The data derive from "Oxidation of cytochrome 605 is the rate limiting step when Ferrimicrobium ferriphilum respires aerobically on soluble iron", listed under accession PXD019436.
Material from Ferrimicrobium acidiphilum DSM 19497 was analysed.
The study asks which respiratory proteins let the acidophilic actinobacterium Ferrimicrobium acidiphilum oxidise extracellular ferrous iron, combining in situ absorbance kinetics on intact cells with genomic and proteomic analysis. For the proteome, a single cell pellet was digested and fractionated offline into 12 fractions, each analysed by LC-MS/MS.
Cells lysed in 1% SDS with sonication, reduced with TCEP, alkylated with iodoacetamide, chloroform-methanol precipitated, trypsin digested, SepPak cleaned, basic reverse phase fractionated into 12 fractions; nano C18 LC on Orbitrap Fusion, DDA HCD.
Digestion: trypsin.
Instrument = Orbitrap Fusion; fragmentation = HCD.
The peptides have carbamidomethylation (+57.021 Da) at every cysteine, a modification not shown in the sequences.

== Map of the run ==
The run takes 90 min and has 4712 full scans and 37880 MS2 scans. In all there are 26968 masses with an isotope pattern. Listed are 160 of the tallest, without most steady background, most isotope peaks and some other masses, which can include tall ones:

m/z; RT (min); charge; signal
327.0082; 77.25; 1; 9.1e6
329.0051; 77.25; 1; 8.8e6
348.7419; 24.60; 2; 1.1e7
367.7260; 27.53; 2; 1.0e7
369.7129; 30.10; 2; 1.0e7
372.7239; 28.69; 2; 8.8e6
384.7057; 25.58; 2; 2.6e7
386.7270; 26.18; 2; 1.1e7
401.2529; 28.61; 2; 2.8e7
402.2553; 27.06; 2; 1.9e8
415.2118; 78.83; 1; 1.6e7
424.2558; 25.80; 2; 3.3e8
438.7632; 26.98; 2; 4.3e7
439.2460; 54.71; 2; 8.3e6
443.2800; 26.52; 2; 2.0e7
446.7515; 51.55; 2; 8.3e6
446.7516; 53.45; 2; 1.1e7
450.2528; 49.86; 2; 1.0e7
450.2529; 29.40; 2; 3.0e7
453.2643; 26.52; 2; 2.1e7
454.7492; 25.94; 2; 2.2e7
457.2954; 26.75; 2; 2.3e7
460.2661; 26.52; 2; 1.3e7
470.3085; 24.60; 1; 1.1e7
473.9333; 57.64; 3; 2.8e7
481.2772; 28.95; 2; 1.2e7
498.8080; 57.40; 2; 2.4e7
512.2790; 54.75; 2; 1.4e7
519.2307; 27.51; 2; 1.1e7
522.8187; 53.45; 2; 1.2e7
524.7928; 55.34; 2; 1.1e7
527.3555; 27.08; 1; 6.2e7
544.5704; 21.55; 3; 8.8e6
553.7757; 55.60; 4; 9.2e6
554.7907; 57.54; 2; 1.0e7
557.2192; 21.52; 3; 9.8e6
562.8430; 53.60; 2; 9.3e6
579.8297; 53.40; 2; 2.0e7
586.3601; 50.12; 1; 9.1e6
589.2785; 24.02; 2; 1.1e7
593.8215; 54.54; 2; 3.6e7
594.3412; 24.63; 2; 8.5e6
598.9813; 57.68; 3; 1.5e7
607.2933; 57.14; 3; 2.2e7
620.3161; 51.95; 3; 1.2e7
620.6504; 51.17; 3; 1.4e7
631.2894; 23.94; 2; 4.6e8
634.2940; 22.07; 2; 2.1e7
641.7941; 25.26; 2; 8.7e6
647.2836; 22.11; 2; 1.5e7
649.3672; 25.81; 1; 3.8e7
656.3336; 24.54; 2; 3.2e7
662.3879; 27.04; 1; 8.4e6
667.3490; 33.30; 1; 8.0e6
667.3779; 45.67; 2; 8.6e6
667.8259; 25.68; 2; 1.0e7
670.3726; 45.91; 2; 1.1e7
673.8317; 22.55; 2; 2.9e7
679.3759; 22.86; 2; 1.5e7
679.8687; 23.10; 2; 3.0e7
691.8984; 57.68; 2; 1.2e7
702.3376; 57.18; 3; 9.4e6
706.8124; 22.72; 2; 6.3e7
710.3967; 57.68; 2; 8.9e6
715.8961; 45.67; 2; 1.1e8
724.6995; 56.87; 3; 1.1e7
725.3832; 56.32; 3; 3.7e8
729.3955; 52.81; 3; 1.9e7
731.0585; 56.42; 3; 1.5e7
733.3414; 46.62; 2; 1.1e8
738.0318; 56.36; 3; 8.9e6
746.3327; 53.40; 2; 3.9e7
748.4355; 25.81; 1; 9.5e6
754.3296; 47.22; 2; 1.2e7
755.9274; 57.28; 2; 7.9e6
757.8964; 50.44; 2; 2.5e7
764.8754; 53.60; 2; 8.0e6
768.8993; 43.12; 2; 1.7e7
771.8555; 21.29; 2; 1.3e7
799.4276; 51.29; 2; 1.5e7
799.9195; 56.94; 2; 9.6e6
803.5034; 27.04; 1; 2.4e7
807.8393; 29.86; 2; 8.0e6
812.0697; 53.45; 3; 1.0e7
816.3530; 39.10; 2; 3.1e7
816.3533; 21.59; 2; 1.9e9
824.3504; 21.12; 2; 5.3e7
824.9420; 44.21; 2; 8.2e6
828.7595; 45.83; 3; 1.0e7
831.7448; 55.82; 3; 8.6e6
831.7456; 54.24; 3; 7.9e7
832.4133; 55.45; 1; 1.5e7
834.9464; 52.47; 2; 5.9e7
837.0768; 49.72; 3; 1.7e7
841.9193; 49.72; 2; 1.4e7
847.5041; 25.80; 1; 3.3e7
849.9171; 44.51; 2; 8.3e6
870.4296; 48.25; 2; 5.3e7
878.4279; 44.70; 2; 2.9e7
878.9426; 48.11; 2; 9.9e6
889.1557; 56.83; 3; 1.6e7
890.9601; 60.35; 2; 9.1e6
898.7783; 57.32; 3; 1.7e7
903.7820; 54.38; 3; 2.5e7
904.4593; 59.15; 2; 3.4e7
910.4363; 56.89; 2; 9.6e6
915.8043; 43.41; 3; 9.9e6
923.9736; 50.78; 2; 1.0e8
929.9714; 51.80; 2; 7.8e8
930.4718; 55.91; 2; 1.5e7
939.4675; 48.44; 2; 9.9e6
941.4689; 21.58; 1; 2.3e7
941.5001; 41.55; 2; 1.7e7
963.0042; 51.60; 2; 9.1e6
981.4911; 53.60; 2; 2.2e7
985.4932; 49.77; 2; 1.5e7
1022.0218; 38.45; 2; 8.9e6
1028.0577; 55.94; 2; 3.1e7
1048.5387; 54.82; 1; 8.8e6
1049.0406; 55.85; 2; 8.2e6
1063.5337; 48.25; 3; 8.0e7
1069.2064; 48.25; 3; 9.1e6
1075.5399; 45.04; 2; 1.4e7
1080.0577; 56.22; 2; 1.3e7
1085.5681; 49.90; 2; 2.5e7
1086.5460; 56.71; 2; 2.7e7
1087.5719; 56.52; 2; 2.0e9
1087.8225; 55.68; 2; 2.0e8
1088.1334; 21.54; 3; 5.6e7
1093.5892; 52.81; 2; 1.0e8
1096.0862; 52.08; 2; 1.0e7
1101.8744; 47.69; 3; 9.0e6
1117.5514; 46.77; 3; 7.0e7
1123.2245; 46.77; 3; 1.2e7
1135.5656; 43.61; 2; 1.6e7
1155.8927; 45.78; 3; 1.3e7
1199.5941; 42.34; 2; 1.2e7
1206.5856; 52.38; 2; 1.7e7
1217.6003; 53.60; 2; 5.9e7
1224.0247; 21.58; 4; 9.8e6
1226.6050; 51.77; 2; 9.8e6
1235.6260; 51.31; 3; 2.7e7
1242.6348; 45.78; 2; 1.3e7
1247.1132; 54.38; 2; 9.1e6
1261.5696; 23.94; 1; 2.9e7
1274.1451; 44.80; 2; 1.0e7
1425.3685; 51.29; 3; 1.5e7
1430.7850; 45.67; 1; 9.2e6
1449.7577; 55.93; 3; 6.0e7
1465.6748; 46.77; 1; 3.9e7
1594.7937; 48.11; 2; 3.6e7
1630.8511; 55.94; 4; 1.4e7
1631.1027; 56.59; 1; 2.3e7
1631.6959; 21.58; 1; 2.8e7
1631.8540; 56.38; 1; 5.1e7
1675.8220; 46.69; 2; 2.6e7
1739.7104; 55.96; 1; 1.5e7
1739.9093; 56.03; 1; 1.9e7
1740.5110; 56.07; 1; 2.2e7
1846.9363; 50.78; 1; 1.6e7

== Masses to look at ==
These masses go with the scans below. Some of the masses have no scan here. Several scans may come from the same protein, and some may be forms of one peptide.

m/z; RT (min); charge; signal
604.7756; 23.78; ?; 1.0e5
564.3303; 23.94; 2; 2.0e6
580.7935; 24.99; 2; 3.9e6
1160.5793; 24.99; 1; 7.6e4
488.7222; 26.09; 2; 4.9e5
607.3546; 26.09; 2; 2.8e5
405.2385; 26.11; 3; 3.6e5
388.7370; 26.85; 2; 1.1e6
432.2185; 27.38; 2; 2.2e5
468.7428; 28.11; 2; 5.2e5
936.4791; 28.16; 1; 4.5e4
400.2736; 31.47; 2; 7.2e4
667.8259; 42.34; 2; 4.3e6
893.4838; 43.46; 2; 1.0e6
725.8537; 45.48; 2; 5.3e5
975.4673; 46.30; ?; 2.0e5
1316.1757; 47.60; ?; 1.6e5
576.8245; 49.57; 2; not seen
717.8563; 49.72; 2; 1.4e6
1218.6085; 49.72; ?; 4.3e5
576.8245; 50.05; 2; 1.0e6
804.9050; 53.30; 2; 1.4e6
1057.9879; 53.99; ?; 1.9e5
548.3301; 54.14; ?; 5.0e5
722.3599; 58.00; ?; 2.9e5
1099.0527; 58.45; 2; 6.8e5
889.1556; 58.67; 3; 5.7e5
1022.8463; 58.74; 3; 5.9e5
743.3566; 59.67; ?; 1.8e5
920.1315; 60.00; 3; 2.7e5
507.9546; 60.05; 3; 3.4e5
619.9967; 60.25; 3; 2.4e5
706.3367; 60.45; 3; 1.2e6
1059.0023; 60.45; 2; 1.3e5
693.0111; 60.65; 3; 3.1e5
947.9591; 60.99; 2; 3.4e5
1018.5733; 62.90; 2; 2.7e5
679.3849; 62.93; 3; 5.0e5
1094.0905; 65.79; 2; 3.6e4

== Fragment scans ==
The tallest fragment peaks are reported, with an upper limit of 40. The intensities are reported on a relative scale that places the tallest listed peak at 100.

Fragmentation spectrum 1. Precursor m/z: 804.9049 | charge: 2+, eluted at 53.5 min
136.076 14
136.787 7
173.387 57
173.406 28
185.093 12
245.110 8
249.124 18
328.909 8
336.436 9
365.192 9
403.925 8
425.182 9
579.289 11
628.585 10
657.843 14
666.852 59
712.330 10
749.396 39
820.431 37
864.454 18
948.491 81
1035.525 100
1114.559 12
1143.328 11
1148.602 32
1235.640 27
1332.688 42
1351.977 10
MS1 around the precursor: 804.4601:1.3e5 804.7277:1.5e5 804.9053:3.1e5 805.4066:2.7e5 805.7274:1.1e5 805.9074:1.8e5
Interpretation: EFPSLSGAAGLSYGPR
Est. probability: 0.99
Alternatives: -
Explained peaks:
mz,ion
136.08,Imm-Y
185.09,int PS
249.12,a(2)
579.29,y(5)
657.84,y(14)-H2O 2+
666.85,y(14) 2+
749.40,y(7)
820.43,y(8)
948.49,y(10)
1035.53,y(11)
1148.60,y(12)
1235.64,y(13)
1332.69,y(14)

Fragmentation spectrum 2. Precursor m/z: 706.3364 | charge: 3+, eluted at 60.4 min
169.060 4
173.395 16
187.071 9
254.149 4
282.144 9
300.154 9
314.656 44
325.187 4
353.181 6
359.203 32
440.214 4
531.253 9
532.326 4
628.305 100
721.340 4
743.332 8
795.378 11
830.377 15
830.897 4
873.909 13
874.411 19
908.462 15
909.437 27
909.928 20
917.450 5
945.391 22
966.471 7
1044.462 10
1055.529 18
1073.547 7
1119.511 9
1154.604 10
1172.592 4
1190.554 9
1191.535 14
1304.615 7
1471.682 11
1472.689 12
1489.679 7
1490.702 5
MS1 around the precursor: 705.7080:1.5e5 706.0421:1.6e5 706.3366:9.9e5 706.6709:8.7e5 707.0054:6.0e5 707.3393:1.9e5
Interpretation: EGLASAFHLFVDSDPGDPSR
Est. probability: 0.99
Alternatives: -
Explained peaks:
mz,ion
169.06,b(2)-H2O
187.07,b(2)
282.14,b(3)-H2O
300.15,b(3)
314.66,y(6) 2+
353.18,b(4)-H2O
359.20,y(3)
440.21,b(5)-H2O
531.25,y(5)
628.31,y(6)
721.34,y(13) 2+
743.33,y(7)
795.38,b(8)-H2O
873.91,y(16) 2+
874.41,y(16) 2+ iso1
908.46,b(9)-H2O
909.44,y(17) 2+
945.39,y(9)
1044.46,y(10)
1055.53,b(10)-H2O
1073.55,b(10)
1154.60,b(11)-H2O
1191.54,y(11)
1304.62,y(12)
1471.68,b(14)-H2O
1472.69,b(14)-H2O iso1
1489.68,b(14)

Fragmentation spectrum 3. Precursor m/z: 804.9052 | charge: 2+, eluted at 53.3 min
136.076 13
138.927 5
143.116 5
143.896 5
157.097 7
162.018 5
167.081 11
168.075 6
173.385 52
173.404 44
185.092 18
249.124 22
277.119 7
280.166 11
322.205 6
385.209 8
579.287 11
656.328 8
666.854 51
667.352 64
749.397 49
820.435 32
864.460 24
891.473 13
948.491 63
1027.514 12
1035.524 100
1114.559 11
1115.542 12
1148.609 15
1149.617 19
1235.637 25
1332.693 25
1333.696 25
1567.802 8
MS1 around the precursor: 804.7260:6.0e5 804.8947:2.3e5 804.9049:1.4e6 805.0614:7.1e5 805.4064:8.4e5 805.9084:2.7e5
The same precursor as scan 1 and at about the same time. Recurring here: that scan's y(7), y(8), y(10), y(11), y(12), y(13), y(14) and y(14) 2+.
Interpretation: EFPSLSGAAGLSYGPR
Est. probability: 0.99
Alternatives: -
Explained peaks:
mz,ion
136.08,Imm-Y
157.10,int PS-CO
167.08,int PS-H2O
185.09,int PS
249.12,a(2)
277.12,b(2)
385.21,int PSLS
579.29,y(5)
666.85,y(14) 2+
667.35,y(14) 2+ iso1
749.40,y(7)
820.44,y(8)
891.47,y(9)
948.49,y(10)
1035.52,y(11)
1148.61,y(12)
1149.62,y(12) iso1
1235.64,y(13)
1332.69,y(14)
1333.70,y(14) iso1

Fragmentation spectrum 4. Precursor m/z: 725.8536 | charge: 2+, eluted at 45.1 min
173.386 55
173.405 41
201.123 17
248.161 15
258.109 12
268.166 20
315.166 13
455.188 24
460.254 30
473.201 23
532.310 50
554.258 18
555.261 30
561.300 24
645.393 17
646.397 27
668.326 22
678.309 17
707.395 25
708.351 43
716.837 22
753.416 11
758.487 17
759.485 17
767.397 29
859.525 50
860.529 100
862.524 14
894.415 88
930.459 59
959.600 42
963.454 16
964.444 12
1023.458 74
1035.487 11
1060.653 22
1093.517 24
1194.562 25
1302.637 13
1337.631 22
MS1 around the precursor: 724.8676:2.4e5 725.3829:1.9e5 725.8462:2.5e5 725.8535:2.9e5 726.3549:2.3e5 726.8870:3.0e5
Interpretation: ISNLEWM(ox)TPSTR
Est. probability: 0.99
Alternatives: -
Explained peaks:
mz,ion
201.12,b(2)
315.17,b(3)
460.25,y(4)
561.30,y(5)
894.42,y(7)
1023.46,y(8)
1337.63,y(11)
Probably co-isolated: AGQTYYVFTGDTK, charge 2, m/z 725.85; its peaks: y(2) 248.16, y(6) 668.33, y(7) 767.40, y(8) 930.46, y(9) 1093.52, y(10) 1194.56

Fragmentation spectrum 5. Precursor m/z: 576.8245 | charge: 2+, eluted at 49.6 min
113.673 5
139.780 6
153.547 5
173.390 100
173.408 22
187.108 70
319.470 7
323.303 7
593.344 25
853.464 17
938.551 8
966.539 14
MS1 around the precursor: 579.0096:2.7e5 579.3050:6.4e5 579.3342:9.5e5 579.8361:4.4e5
Interpretation: IIHASAPYLPA
Est. probability: 0.90
Alternatives: -
Explained peaks:
mz,ion
187.11,y(2)
593.34,b(6)
853.46,b(8)
938.55,a(9)
966.54,b(9)

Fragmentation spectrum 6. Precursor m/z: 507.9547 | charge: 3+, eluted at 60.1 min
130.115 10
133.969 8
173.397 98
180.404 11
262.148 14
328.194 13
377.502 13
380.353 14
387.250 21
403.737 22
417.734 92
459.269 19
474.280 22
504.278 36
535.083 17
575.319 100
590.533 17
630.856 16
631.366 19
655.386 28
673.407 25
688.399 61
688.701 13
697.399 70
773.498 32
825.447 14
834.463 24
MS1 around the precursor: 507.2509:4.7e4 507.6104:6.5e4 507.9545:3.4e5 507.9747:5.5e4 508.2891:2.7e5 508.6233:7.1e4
Interpretation: LRGEGIAHIALESR
Est. probability: 0.90
Alternatives: -
Explained peaks:
mz,ion
262.15,y(2)
417.73,b(8) 2+
474.28,b(9) 2+
504.28,y(4)
575.32,y(5)
630.86,b(12) 2+
688.40,y(6)
697.40,b(7)
825.45,y(7)
834.46,b(8)

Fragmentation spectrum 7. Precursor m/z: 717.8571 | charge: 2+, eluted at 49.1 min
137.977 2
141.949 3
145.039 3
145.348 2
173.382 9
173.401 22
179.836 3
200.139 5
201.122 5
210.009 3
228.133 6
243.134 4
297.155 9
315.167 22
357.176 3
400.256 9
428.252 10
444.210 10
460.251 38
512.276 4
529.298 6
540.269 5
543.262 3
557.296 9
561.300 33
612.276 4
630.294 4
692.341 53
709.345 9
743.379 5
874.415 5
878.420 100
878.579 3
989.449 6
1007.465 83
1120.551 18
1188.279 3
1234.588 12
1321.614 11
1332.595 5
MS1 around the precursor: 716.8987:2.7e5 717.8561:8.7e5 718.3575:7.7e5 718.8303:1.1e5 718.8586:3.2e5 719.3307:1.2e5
Compared with scan 4, the neutral mass is about 15.99 Da lighter. Recurring here: that scan's b(2), b(3), y(4) and y(5). Moved by the same mass: that scan's y(7) to 878.42, y(8) to 1007.47, y(11) to 1321.61.
Interpretation: ISNLEWMTPSTR
Est. probability: 0.99
Alternatives: -
Explained peaks:
mz,ion
200.14,int NL-CO
201.12,b(2)
228.13,int NL
243.13,int LE
297.16,b(3)-H2O
315.17,b(3)
357.18,int NLE
400.26,a(4)
428.25,b(4)
444.21,int SNLE
460.25,y(4)
529.30,a(5)
540.27,b(5)-NH3
557.30,b(5)
561.30,y(5)
692.34,y(6)
709.35,precursor-NH3 2+
743.38,b(6)
874.42,b(7)
878.42,y(7)
989.45,y(8)-H2O
1007.47,y(8)
1120.55,y(9)
1234.59,y(10)
1321.61,y(11)

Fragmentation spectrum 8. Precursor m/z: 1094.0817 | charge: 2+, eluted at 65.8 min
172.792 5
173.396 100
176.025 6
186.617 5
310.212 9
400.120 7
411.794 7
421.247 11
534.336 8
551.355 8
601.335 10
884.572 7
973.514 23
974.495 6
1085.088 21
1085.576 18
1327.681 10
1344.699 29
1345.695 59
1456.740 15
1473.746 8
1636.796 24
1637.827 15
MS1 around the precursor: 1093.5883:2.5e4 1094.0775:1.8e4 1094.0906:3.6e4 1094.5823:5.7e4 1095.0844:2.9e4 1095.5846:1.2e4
Interpretation: no peptide assigned

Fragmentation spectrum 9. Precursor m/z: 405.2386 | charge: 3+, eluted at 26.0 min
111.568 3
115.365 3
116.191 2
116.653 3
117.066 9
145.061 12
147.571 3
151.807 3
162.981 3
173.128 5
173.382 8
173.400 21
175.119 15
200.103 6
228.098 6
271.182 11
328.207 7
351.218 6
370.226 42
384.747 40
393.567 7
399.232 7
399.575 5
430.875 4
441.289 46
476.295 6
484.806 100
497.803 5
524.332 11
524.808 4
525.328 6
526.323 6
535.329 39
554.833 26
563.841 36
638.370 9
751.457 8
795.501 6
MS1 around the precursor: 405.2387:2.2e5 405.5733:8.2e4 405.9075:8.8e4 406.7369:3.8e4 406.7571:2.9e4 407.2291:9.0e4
Interpretation: SGTSLLNPLRR
Est. probability: 0.99
Alternatives: -
Explained peaks:
mz,ion
117.07,a(2)
145.06,b(2)
175.12,y(1)
228.10,b(3)-H2O
271.18,y(4) 2+
328.21,y(5) 2+
384.75,y(6) 2+
399.23,precursor-H2O 3+
441.29,y(7) 2+
476.30,y(8)-NH3 2+
484.81,y(8) 2+
524.33,y(4)-NH3
526.32,y(9)-H2O 2+
535.33,y(9) 2+
554.83,y(10)-H2O 2+
563.84,y(10) 2+
638.37,y(5)-NH3
751.46,y(6)-NH3

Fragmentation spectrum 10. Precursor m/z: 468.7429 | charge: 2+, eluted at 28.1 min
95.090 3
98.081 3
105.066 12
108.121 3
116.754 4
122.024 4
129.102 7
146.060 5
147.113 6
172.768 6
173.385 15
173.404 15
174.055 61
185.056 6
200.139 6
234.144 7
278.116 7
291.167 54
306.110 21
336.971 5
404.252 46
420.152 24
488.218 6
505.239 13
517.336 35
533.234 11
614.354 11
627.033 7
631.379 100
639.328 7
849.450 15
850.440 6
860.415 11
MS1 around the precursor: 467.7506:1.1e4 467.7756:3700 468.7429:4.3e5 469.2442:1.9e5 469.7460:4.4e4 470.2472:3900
Interpretation: SW(diox)NILGSK
Est. probability: 0.90
Alternatives: -
Explained peaks:
mz,ion
129.10,y(1)-H2O
147.11,y(1)
234.14,y(2)
278.12,a(2)
291.17,y(3)
306.11,b(2)
404.25,y(4)
420.15,b(3)
505.24,a(4)
517.34,y(5)
533.23,b(4)
614.35,y(6)-NH3
631.38,y(6)
849.45,y(7)

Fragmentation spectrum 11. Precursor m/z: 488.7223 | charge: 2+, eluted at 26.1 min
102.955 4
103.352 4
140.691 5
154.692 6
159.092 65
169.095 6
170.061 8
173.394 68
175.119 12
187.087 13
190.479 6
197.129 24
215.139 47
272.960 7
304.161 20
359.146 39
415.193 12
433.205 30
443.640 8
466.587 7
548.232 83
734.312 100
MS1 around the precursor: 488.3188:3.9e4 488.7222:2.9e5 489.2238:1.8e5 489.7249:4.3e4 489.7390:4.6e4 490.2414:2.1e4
Interpretation: WLEDEER
Est. probability: 0.98
Alternatives: -
Explained peaks:
mz,ion
159.09,Imm-W
175.12,y(1)
304.16,y(2)
415.19,y(3)-H2O
433.21,y(3)
548.23,y(4)

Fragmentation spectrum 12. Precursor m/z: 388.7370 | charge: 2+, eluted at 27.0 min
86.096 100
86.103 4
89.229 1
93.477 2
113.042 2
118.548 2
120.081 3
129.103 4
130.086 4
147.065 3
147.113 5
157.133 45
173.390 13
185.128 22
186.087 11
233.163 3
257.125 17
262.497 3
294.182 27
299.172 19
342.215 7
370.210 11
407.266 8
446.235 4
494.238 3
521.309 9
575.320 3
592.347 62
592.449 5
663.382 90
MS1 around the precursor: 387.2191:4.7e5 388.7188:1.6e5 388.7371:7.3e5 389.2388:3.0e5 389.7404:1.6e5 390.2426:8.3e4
Interpretation: LAANLFK
Est. probability: 0.99
Alternatives: -
Explained peaks:
mz,ion
86.10,Imm-L/I
120.08,Imm-F
129.10,y(1)-H2O
130.09,y(1)-NH3
147.11,y(1)
157.13,a(2)
185.13,b(2)
186.09,int AN
257.13,int AAN
294.18,y(2)
299.17,int ANL
342.22,a(4)
370.21,b(4)
407.27,y(3)
521.31,y(4)
575.32,y(5)-NH3
592.35,y(5)
663.38,y(6)

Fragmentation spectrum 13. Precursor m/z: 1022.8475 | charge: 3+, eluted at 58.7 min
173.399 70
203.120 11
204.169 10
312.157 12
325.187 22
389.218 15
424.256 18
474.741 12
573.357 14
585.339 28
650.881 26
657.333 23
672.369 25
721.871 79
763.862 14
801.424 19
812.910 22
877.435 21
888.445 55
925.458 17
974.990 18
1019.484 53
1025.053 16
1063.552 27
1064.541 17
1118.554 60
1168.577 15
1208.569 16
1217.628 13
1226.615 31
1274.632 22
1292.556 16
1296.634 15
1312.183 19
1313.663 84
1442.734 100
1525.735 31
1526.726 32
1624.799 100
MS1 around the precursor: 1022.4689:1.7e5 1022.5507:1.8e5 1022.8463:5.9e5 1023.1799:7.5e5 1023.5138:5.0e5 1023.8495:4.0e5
Interpretation: GFLVRPTYEYSPDVPAGVVMSESPVNQK
Est. probability: 0.99
Alternatives: -
Explained peaks:
mz,ion
312.16,int PDV
325.19,int VPAG
389.22,y(3)
424.26,int PAGVV
573.36,b(5)
585.34,y(5)
657.33,b(11) 2+
672.37,y(6)
721.87,y(14) 2+
801.42,y(7)
812.91,b(14) 2+
877.44,y(17) 2+
888.45,y(8)
925.46,b(17) 2+
974.99,b(18) 2+
1019.48,y(9)
1063.55,b(9)
1118.55,y(10)
1217.63,y(11)
1226.62,b(10)
1274.63,y(12)
1296.63,b(11)-NH3
1313.66,b(11)
1442.73,y(14)
1525.74,b(13)
1526.73,b(13) iso1
1624.80,b(14)

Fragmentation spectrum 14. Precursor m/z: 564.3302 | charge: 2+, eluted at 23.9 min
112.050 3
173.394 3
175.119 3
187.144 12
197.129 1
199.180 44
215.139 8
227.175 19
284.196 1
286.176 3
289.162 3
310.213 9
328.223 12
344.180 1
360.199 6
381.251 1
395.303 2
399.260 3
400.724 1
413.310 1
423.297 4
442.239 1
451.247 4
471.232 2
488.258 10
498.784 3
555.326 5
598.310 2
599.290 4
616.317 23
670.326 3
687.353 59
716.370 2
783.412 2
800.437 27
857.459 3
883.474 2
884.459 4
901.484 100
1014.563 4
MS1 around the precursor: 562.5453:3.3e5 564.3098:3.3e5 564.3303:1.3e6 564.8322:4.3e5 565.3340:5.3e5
Interpretation: LITLAQQANR
Est. probability: 0.99
Alternatives: -
Explained peaks:
mz,ion
175.12,y(1)
187.14,int IT-CO
197.13,int IT-H2O
199.18,a(2)
215.14,int IT
227.18,b(2)
286.18,int TLA
289.16,y(2)
310.21,b(3)-H2O
328.22,b(3)
344.18,y(6) 2+
360.20,y(3)
399.26,int ITLA
400.72,y(7) 2+
423.30,b(4)-H2O
442.24,y(8)-H2O 2+
451.25,y(8) 2+
471.23,y(4)-NH3
488.26,y(4)
498.78,y(9)-H2O 2+
555.33,precursor-H2O 2+
599.29,y(5)-NH3
616.32,y(5)
670.33,y(6)-NH3
687.35,y(6)
783.41,y(7)-NH3
800.44,y(7)
883.47,y(8)-H2O
884.46,y(8)-NH3
901.48,y(8)
1014.56,y(9)

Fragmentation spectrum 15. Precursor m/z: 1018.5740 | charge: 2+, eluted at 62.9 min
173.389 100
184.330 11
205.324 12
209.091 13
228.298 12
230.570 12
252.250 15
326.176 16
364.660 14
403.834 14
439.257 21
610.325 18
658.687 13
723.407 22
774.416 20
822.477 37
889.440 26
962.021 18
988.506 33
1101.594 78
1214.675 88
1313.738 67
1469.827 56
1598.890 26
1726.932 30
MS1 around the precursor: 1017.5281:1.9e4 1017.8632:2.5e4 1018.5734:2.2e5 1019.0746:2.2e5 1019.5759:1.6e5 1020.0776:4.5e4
Interpretation: LPVEQGVVILVDDVIQSGR
Est. probability: 0.99
Alternatives: -
Explained peaks:
mz,ion
439.26,b(4)
723.41,b(7)
774.42,y(7)
822.48,b(8)
889.44,y(8)
962.02,y(18) 2+
988.51,y(9)
1101.59,y(10)
1214.68,y(11)
1313.74,y(12)
1469.83,y(14)
1726.93,y(16)

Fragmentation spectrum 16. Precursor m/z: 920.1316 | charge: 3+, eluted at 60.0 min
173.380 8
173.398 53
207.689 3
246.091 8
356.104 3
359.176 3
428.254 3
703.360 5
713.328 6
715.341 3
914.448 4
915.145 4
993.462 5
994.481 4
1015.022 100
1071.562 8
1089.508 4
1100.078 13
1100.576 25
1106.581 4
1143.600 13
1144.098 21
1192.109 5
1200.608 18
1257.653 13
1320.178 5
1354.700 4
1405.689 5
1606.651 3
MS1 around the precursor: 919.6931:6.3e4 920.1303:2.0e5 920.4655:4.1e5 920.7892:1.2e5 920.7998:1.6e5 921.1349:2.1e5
Interpretation: MNLNSGIPLNELSSEIRPQDDLFR
Est. probability: 0.90
Alternatives: -
Explained peaks:
mz,ion
246.09,b(2)
359.18,b(3)
713.33,b(7)-NH3
914.45,precursor-NH3 3+
1015.02,y(17) 2+
1071.56,y(18) 2+
1100.08,y(19) 2+
1100.58,y(19) 2+ iso1
1143.60,y(20) 2+
1144.10,y(20) 2+ iso1
1192.11,y(21)-NH3 2+
1200.61,y(21) 2+

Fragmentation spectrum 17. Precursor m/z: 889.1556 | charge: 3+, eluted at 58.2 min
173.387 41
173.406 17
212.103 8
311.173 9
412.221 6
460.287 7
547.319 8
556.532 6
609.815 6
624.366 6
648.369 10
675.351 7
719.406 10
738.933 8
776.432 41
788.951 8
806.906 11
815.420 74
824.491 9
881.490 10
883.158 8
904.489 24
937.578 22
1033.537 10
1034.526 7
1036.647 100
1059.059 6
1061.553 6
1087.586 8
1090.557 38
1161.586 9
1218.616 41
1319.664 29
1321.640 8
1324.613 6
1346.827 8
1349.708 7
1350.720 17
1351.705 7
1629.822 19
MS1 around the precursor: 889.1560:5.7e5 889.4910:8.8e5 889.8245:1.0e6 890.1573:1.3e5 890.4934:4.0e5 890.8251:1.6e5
Interpretation: PKPTVTTVLVPNVTGAGEQGATSALTR
Est. probability: 0.99
Alternatives: -
Explained peaks:
mz,ion
212.10,int PN
311.17,int VPN
412.22,int PNVT
460.29,y(4)
547.32,y(5)
609.82,y(13) 2+
624.37,b(6)
648.37,y(6)
719.41,y(7)
776.43,y(8)
806.91,y(17)-NH3 2+
815.42,y(17) 2+
824.49,b(8)
881.49,b(18) 2+
883.16,precursor-H2O 3+
904.49,y(9)
937.58,b(9)
1033.54,y(10)
1036.65,b(10)
1090.56,y(11)
1161.59,y(12)
1218.62,y(13)
1319.66,y(14)
1346.83,b(13)
1629.82,y(17)

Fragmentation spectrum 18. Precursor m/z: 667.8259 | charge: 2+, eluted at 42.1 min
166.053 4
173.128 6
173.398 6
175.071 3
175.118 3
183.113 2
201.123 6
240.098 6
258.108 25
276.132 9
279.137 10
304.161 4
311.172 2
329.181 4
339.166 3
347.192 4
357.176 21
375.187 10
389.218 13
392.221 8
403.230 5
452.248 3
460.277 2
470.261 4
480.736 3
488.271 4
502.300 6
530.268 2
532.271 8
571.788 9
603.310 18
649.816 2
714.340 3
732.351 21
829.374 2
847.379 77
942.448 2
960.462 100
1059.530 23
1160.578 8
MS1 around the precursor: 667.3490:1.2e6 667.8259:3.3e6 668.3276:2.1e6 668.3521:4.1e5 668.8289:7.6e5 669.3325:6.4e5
Interpretation: SSTVLDEAEVER
Est. probability: 0.99
Alternatives: -
Explained peaks:
mz,ion
173.13,int TV-CO
175.07,b(2)
175.12,y(1)
183.11,int TV-H2O
201.12,int TV
258.11,b(3)-H2O
304.16,y(2)
347.19,a(4)
357.18,b(4)-H2O
375.19,b(4)
403.23,y(3)
460.28,a(5)
470.26,b(5)-H2O
480.74,y(8) 2+
488.27,b(5)
530.27,y(9) 2+
532.27,y(4)
571.79,y(10)-H2O 2+
829.37,y(7)-H2O
847.38,y(7)
942.45,y(8)-H2O
960.46,y(8)
1059.53,y(9)
1160.58,y(10)

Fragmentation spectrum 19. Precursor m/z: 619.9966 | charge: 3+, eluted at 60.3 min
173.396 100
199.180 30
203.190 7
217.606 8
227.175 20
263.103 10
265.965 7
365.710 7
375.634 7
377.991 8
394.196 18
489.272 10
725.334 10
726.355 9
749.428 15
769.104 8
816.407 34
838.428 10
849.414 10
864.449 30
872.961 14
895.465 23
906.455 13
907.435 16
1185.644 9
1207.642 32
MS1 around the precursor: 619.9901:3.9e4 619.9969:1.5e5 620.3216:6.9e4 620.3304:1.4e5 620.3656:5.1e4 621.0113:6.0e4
Interpretation: IIGTHEPFVDQFDVLK
Est. probability: 0.90
Alternatives: -
Explained peaks:
mz,ion
199.18,a(2)
227.18,b(2)
263.10,int FD
749.43,y(6)
816.41,y(14) 2+
864.45,y(7)
872.96,y(15) 2+
895.47,b(8)
1207.64,y(10)

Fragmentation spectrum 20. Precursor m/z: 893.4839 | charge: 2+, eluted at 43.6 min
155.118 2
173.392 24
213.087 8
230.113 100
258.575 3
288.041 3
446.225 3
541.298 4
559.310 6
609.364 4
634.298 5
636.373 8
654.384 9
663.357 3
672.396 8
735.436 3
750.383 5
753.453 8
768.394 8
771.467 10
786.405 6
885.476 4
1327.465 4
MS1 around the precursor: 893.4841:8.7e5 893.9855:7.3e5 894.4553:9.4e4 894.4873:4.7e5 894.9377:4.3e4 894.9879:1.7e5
Interpretation: GSTVTLLVSSGPASVTVPN
Est. probability: 0.90
Alternatives: -
Explained peaks:
mz,ion
213.09,y(2)-NH3
230.11,y(2)
446.23,b(5)
541.30,b(6)-H2O
559.31,b(6)
654.38,b(7)-H2O
672.40,b(7)
753.45,b(8)-H2O
771.47,b(8)

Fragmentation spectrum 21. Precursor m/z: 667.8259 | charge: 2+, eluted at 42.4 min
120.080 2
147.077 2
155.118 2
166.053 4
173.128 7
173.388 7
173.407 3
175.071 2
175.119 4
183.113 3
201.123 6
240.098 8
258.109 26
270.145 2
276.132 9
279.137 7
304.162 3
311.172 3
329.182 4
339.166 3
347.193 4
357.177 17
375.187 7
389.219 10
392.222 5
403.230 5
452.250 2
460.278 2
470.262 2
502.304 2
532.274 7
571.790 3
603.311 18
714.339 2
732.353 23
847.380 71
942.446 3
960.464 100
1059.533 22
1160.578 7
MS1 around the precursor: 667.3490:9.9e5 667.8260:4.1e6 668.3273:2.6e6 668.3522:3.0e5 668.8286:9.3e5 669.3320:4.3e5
The same precursor as scan 18 and at about the same time. Shared peaks include scan 18's y(1), y(2), y(3), y(4), y(7), y(8), y(9) and y(10).
Interpretation: SSTVLDEAEVER
Est. probability: 0.99
Alternatives: -
Explained peaks:
mz,ion
147.08,a(2)
173.13,int TV-CO
175.07,b(2)
175.12,y(1)
183.11,int TV-H2O
201.12,int TV
258.11,b(3)-H2O
304.16,y(2)
347.19,a(4)
357.18,b(4)-H2O
375.19,b(4)
403.23,y(3)
470.26,b(5)-H2O
532.27,y(4)
571.79,y(10)-H2O 2+
603.31,y(5)
847.38,y(7)
942.45,y(8)-H2O
960.46,y(8)
1059.53,y(9)
1160.58,y(10)

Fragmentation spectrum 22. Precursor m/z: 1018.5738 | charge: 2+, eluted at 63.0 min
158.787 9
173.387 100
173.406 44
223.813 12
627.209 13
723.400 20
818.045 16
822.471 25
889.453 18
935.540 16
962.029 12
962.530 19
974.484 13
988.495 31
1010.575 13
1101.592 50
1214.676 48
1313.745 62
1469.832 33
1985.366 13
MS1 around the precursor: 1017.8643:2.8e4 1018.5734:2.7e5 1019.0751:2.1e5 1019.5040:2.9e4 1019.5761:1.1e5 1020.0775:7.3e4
The same precursor as scan 15 and at about the same time. The peaks in common include scan 15's b(7), b(8), y(9), y(10), y(11), y(12), y(14) and y(18) 2+.
Interpretation: LPVEQGVVILVDDVIQSGR
Est. probability: 0.90
Alternatives: -
Explained peaks:
mz,ion
723.40,b(7)
822.47,b(8)
935.54,b(9)
962.03,y(18) 2+
962.53,y(18) 2+ iso1
988.50,y(9)
1101.59,y(10)
1214.68,y(11)
1313.75,y(12)
1469.83,y(14)

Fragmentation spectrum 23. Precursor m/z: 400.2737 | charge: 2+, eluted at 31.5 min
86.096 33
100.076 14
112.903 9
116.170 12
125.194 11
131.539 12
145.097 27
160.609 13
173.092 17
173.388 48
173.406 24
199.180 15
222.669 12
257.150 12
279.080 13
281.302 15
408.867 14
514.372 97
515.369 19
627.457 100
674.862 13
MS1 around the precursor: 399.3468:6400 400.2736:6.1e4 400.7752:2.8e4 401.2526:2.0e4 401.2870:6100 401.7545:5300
Interpretation: ATLILLR
Est. probability: 0.90
Alternatives: -
Explained peaks:
mz,ion
86.10,Imm-L/I
145.10,a(2)
173.09,b(2)
514.37,y(4)
627.46,y(5)

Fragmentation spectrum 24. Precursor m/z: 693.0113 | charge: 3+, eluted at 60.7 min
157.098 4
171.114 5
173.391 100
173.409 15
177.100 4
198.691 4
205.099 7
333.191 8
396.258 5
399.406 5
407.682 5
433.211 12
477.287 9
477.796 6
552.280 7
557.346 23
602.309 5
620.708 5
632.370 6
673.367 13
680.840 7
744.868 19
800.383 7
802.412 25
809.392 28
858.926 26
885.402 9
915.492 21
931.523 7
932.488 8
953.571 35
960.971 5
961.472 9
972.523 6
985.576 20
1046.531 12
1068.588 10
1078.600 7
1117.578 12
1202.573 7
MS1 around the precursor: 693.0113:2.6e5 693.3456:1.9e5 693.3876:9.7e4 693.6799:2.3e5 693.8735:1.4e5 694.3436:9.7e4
Interpretation: GVGFVEGAMGEAIGHIYVDR
Est. probability: 0.90
Alternatives: -
Explained peaks:
mz,ion
157.10,b(2)
433.21,int GFVE
552.28,y(4)
680.84,y(12) 2+
744.87,y(14) 2+
800.38,y(15)-H2O 2+
809.39,y(15) 2+
858.93,y(16) 2+
960.97,y(18) 2+
961.47,y(18) 2+ iso1
972.52,y(8)
Probably co-isolated: IGVAMLEAAIADGR, charge 2, m/z 693.87; its peaks: b(2) 171.11, y(7) 673.37, y(8) 802.41, y(9) 915.49, y(10) 1046.53, y(11) 1117.58

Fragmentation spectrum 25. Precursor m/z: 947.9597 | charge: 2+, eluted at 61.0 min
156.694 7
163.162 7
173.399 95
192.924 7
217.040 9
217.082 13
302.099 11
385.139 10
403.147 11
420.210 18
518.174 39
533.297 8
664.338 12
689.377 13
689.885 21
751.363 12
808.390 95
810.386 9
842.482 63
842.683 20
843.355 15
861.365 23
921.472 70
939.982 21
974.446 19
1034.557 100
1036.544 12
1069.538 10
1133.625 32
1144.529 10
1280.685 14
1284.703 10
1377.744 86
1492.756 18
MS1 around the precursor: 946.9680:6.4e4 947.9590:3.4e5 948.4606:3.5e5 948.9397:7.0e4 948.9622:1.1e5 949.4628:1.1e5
Interpretation: TDGEDPFVLLGSMISDAK
Est. probability: 0.99
Alternatives: -
Explained peaks:
mz,ion
217.08,b(2)
302.10,int DGE
385.14,b(4)-H2O
403.15,b(4)
420.21,y(4)
518.17,b(5)
533.30,y(5)
664.34,y(6)
689.38,y(13) 2+
751.36,y(7)
808.39,y(8)
843.36,b(8)-H2O
861.37,b(8)
921.47,y(9)
974.45,b(9)
1034.56,y(10)
1133.63,y(11)
1280.69,y(12)
1377.74,y(13)

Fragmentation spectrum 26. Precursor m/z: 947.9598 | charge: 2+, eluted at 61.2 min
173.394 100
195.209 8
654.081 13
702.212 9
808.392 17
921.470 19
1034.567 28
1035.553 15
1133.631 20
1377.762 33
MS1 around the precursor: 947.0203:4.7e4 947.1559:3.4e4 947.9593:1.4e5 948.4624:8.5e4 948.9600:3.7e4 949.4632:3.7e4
The same precursor as scan 25 and at about the same time. Shared peaks include scan 25's y(8), y(9), y(10), y(11) and y(13).
Interpretation: TDGEDPFVLLGSMISDAK
Est. probability: 0.90
Alternatives: -
Explained peaks:
mz,ion
808.39,y(8)
921.47,y(9)
1034.57,y(10)
1133.63,y(11)
1377.76,y(13)

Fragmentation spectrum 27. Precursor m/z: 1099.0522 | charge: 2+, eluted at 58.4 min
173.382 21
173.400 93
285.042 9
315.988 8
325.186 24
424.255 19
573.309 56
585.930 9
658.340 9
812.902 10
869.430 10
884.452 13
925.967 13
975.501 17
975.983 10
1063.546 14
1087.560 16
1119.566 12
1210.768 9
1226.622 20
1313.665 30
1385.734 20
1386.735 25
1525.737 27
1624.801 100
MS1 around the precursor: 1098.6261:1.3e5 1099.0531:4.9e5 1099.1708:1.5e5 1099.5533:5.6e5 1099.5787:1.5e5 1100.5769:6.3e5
Against scan 13, the neutral mass is about 869.43 Da lighter. Shared peaks include that scan's b(9), b(10), b(11), b(13), b(14) and b(14) 2+. Moved by the same mass: scan 13's y(14) to 573.31 (y(6) here).
Interpretation: GFLVRPTYEYSPDVPAGVVM
Est. probability: 0.90
Alternatives: -
Explained peaks:
mz,ion
325.19,int VPAG
424.26,int PAGVV
573.31,y(6)
812.90,b(14) 2+
884.45,y(9)
1063.55,b(9)
1226.62,b(10)
1313.67,b(11)
1525.74,b(13)
1624.80,b(14)

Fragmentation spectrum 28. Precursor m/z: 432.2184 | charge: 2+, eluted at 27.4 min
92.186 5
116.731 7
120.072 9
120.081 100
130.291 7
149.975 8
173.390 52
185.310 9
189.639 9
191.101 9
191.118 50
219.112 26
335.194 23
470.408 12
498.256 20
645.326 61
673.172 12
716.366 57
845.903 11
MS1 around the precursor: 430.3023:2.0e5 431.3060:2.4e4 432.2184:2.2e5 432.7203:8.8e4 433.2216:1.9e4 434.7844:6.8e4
Interpretation: FAFYSTK
Est. probability: 0.98
Alternatives: -
Explained peaks:
mz,ion
120.08,Imm-F
191.12,a(2)
219.11,b(2)
335.19,y(3)
498.26,y(4)
645.33,y(5)
716.37,y(6)

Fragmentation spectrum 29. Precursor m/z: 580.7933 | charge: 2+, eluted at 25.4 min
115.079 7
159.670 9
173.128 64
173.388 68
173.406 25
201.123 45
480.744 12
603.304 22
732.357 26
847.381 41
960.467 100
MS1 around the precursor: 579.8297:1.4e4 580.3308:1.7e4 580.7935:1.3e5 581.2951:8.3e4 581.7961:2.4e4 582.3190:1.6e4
Relative to scan 18, this peptide measures about 174.07 Da lighter. The peaks in common include that scan's y(7), y(8) and y(8) 2+. Shifted by that mass: scan 18's b(4) to 201.12 (b(2) here).
Interpretation: TVLDEAEVER
Est. probability: 0.90
Alternatives: -
Explained peaks:
mz,ion
173.13,a(2)
201.12,b(2)
480.74,y(8) 2+
603.30,y(5)
732.36,y(6)
847.38,y(7)
960.47,y(8)

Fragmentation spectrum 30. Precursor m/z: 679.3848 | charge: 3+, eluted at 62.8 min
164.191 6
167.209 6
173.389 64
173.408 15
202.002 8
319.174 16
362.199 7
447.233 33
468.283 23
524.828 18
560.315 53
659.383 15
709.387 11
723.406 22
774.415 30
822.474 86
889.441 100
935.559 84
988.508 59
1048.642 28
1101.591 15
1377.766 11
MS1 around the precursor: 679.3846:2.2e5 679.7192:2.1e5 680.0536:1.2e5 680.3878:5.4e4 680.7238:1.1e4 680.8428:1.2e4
Same neutral mass as scan 22, at another charge and at about the same time. Recurring here: scan 22's b(7), b(8), b(9), y(9) and y(10).
Interpretation: LPVEQGVVILVDDVIQSGR
Est. probability: 0.99
Alternatives: -
Explained peaks:
mz,ion
319.17,y(3)
447.23,y(4)
560.32,y(5)
659.38,y(6)
723.41,b(7)
774.42,y(7)
822.47,b(8)
889.44,y(8)
935.56,b(9)
988.51,y(9)
1048.64,b(10)
1101.59,y(10)
1377.77,b(13)

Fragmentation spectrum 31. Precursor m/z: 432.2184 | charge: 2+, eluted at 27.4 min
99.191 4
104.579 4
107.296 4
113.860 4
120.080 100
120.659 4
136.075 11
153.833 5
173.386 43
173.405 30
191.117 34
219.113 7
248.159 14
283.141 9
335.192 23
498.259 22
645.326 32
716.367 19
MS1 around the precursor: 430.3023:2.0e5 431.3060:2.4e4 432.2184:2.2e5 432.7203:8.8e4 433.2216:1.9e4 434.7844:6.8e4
Same precursor as scan 28 and at about the same time. Shared peaks include that scan's b(2), y(3), y(4), y(5) and y(6).
Interpretation: FAFYSTK
Est. probability: 0.99
Alternatives: -
Explained peaks:
mz,ion
120.08,Imm-F
136.08,Imm-Y
191.12,a(2)
219.11,b(2)
248.16,y(2)
335.19,y(3)
498.26,y(4)
645.33,y(5)
716.37,y(6)

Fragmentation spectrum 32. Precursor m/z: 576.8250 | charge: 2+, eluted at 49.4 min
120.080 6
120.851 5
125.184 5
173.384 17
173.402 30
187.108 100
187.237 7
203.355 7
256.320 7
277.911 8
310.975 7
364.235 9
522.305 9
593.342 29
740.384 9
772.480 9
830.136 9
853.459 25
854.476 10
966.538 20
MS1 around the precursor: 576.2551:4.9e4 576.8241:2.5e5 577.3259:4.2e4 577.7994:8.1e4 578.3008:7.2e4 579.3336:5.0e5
The same precursor as scan 5 and at about the same time. Shared peaks include scan 5's b(6), b(8), b(9) and y(2).
Interpretation: IIHASAPYLPA
Est. probability: 0.99
Alternatives: -
Explained peaks:
mz,ion
187.11,y(2)
364.24,b(3)
522.31,b(5)
593.34,b(6)
853.46,b(8)
966.54,b(9)

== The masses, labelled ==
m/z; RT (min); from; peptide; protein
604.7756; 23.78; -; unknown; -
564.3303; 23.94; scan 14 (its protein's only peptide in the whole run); LITLAQQANR; GIY-YIG domain-containing protein (A0A0D8FUK1) (rests on one peptide)
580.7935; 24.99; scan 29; TVLDEAEVER; pyrR
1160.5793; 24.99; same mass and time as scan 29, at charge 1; TVLDEAEVER; pyrR
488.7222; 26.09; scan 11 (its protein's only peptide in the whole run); WLEDEER; kipR (rests on one peptide)
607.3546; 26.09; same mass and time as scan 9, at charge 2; SGTSLLNPLRR; Putative peptidase (A0A0D8FXW7)
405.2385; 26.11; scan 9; SGTSLLNPLRR; Putative peptidase (A0A0D8FXW7)
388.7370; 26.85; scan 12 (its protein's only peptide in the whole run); LAANLFK; fusA1 (rests on one peptide)
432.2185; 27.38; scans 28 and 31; FAFYSTK; pepO
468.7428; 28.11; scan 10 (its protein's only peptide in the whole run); SW(diox)NILGSK; Long-chain-fatty-acid--CoA ligase (A0A0D8FRX7) (rests on one peptide)
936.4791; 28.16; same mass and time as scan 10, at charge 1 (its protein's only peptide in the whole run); SW(diox)NILGSK; Long-chain-fatty-acid--CoA ligase (A0A0D8FRX7) (rests on one peptide)
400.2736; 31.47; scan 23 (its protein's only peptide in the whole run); ATLILLR; gpmA (rests on one peptide)
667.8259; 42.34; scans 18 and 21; SSTVLDEAEVER; pyrR
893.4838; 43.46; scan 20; GSTVTLLVSSGPASVTVPN; pknB1
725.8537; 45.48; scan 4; ISNLEWM(ox)TPSTR; pepO
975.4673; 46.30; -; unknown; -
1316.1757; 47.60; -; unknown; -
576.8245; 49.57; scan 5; IIHASAPYLPA; pepO
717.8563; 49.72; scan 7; ISNLEWMTPSTR; pepO
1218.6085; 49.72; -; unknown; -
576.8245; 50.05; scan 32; IIHASAPYLPA; pepO
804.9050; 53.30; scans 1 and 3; EFPSLSGAAGLSYGPR; quiP
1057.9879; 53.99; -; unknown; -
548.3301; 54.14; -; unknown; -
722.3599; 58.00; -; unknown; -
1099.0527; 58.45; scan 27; GFLVRPTYEYSPDVPAGVVM; spk1
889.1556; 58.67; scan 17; PKPTVTTVLVPNVTGAGEQGATSALTR; pknB1
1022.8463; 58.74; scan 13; GFLVRPTYEYSPDVPAGVVMSESPVNQK; spk1
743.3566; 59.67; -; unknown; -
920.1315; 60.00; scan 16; MNLNSGIPLNELSSEIRPQDDLFR; pepO
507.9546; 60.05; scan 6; LRGEGIAHIALESR; spk1
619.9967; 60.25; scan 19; IIGTHEPFVDQFDVLK; Uncharacterized protein (A0A0D8FRA0)
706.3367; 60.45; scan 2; EGLASAFHLFVDSDPGDPSR; pepO
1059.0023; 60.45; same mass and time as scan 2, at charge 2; EGLASAFHLFVDSDPGDPSR; pepO
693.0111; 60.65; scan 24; GVGFVEGAMGEAIGHIYVDR; pepO
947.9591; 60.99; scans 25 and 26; TDGEDPFVLLGSMISDAK; Putative peptidase (A0A0D8FXW7)
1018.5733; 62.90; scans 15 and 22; LPVEQGVVILVDDVIQSGR; pyrR
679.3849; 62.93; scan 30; LPVEQGVVILVDDVIQSGR; pyrR
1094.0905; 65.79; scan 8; unknown; -

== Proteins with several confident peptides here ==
- Scans 2, 4, 5, 7, 16, 24, 28, 31 and 32: 6 peptides of Neutral endopeptidase (pepO, A0A0D8FS07). These scans cover residues 1-24, 123-142, 288-298, 305-311, 325-344 and 369-380 of its 655 residues.
- Scans 6, 13 and 27: 3 peptides of non-specific serine/threonine protein kinase (spk1, A0A0D8FWM5). These scans cover residues 394-407 and 466-493 of its 637 residues.
- Scans 9, 25 and 26: 2 peptides of Putative peptidase (FEAC_01050, A0A0D8FXW7). These scans cover residues 87-104 and 131-141 of its 374 residues.
- Scans 15, 18, 21, 22, 29 and 30: 3 peptides of Bifunctional protein PyrR (pyrR, A0A0D8FSU6). These scans cover residues 4-15 and 96-114 of its 176 residues.
- Scans 17 and 20: 2 peptides of non-specific serine/threonine protein kinase (pknB1, A0A0D8FTE6). These scans cover residues 366-392 and 425-443 of its 660 residues.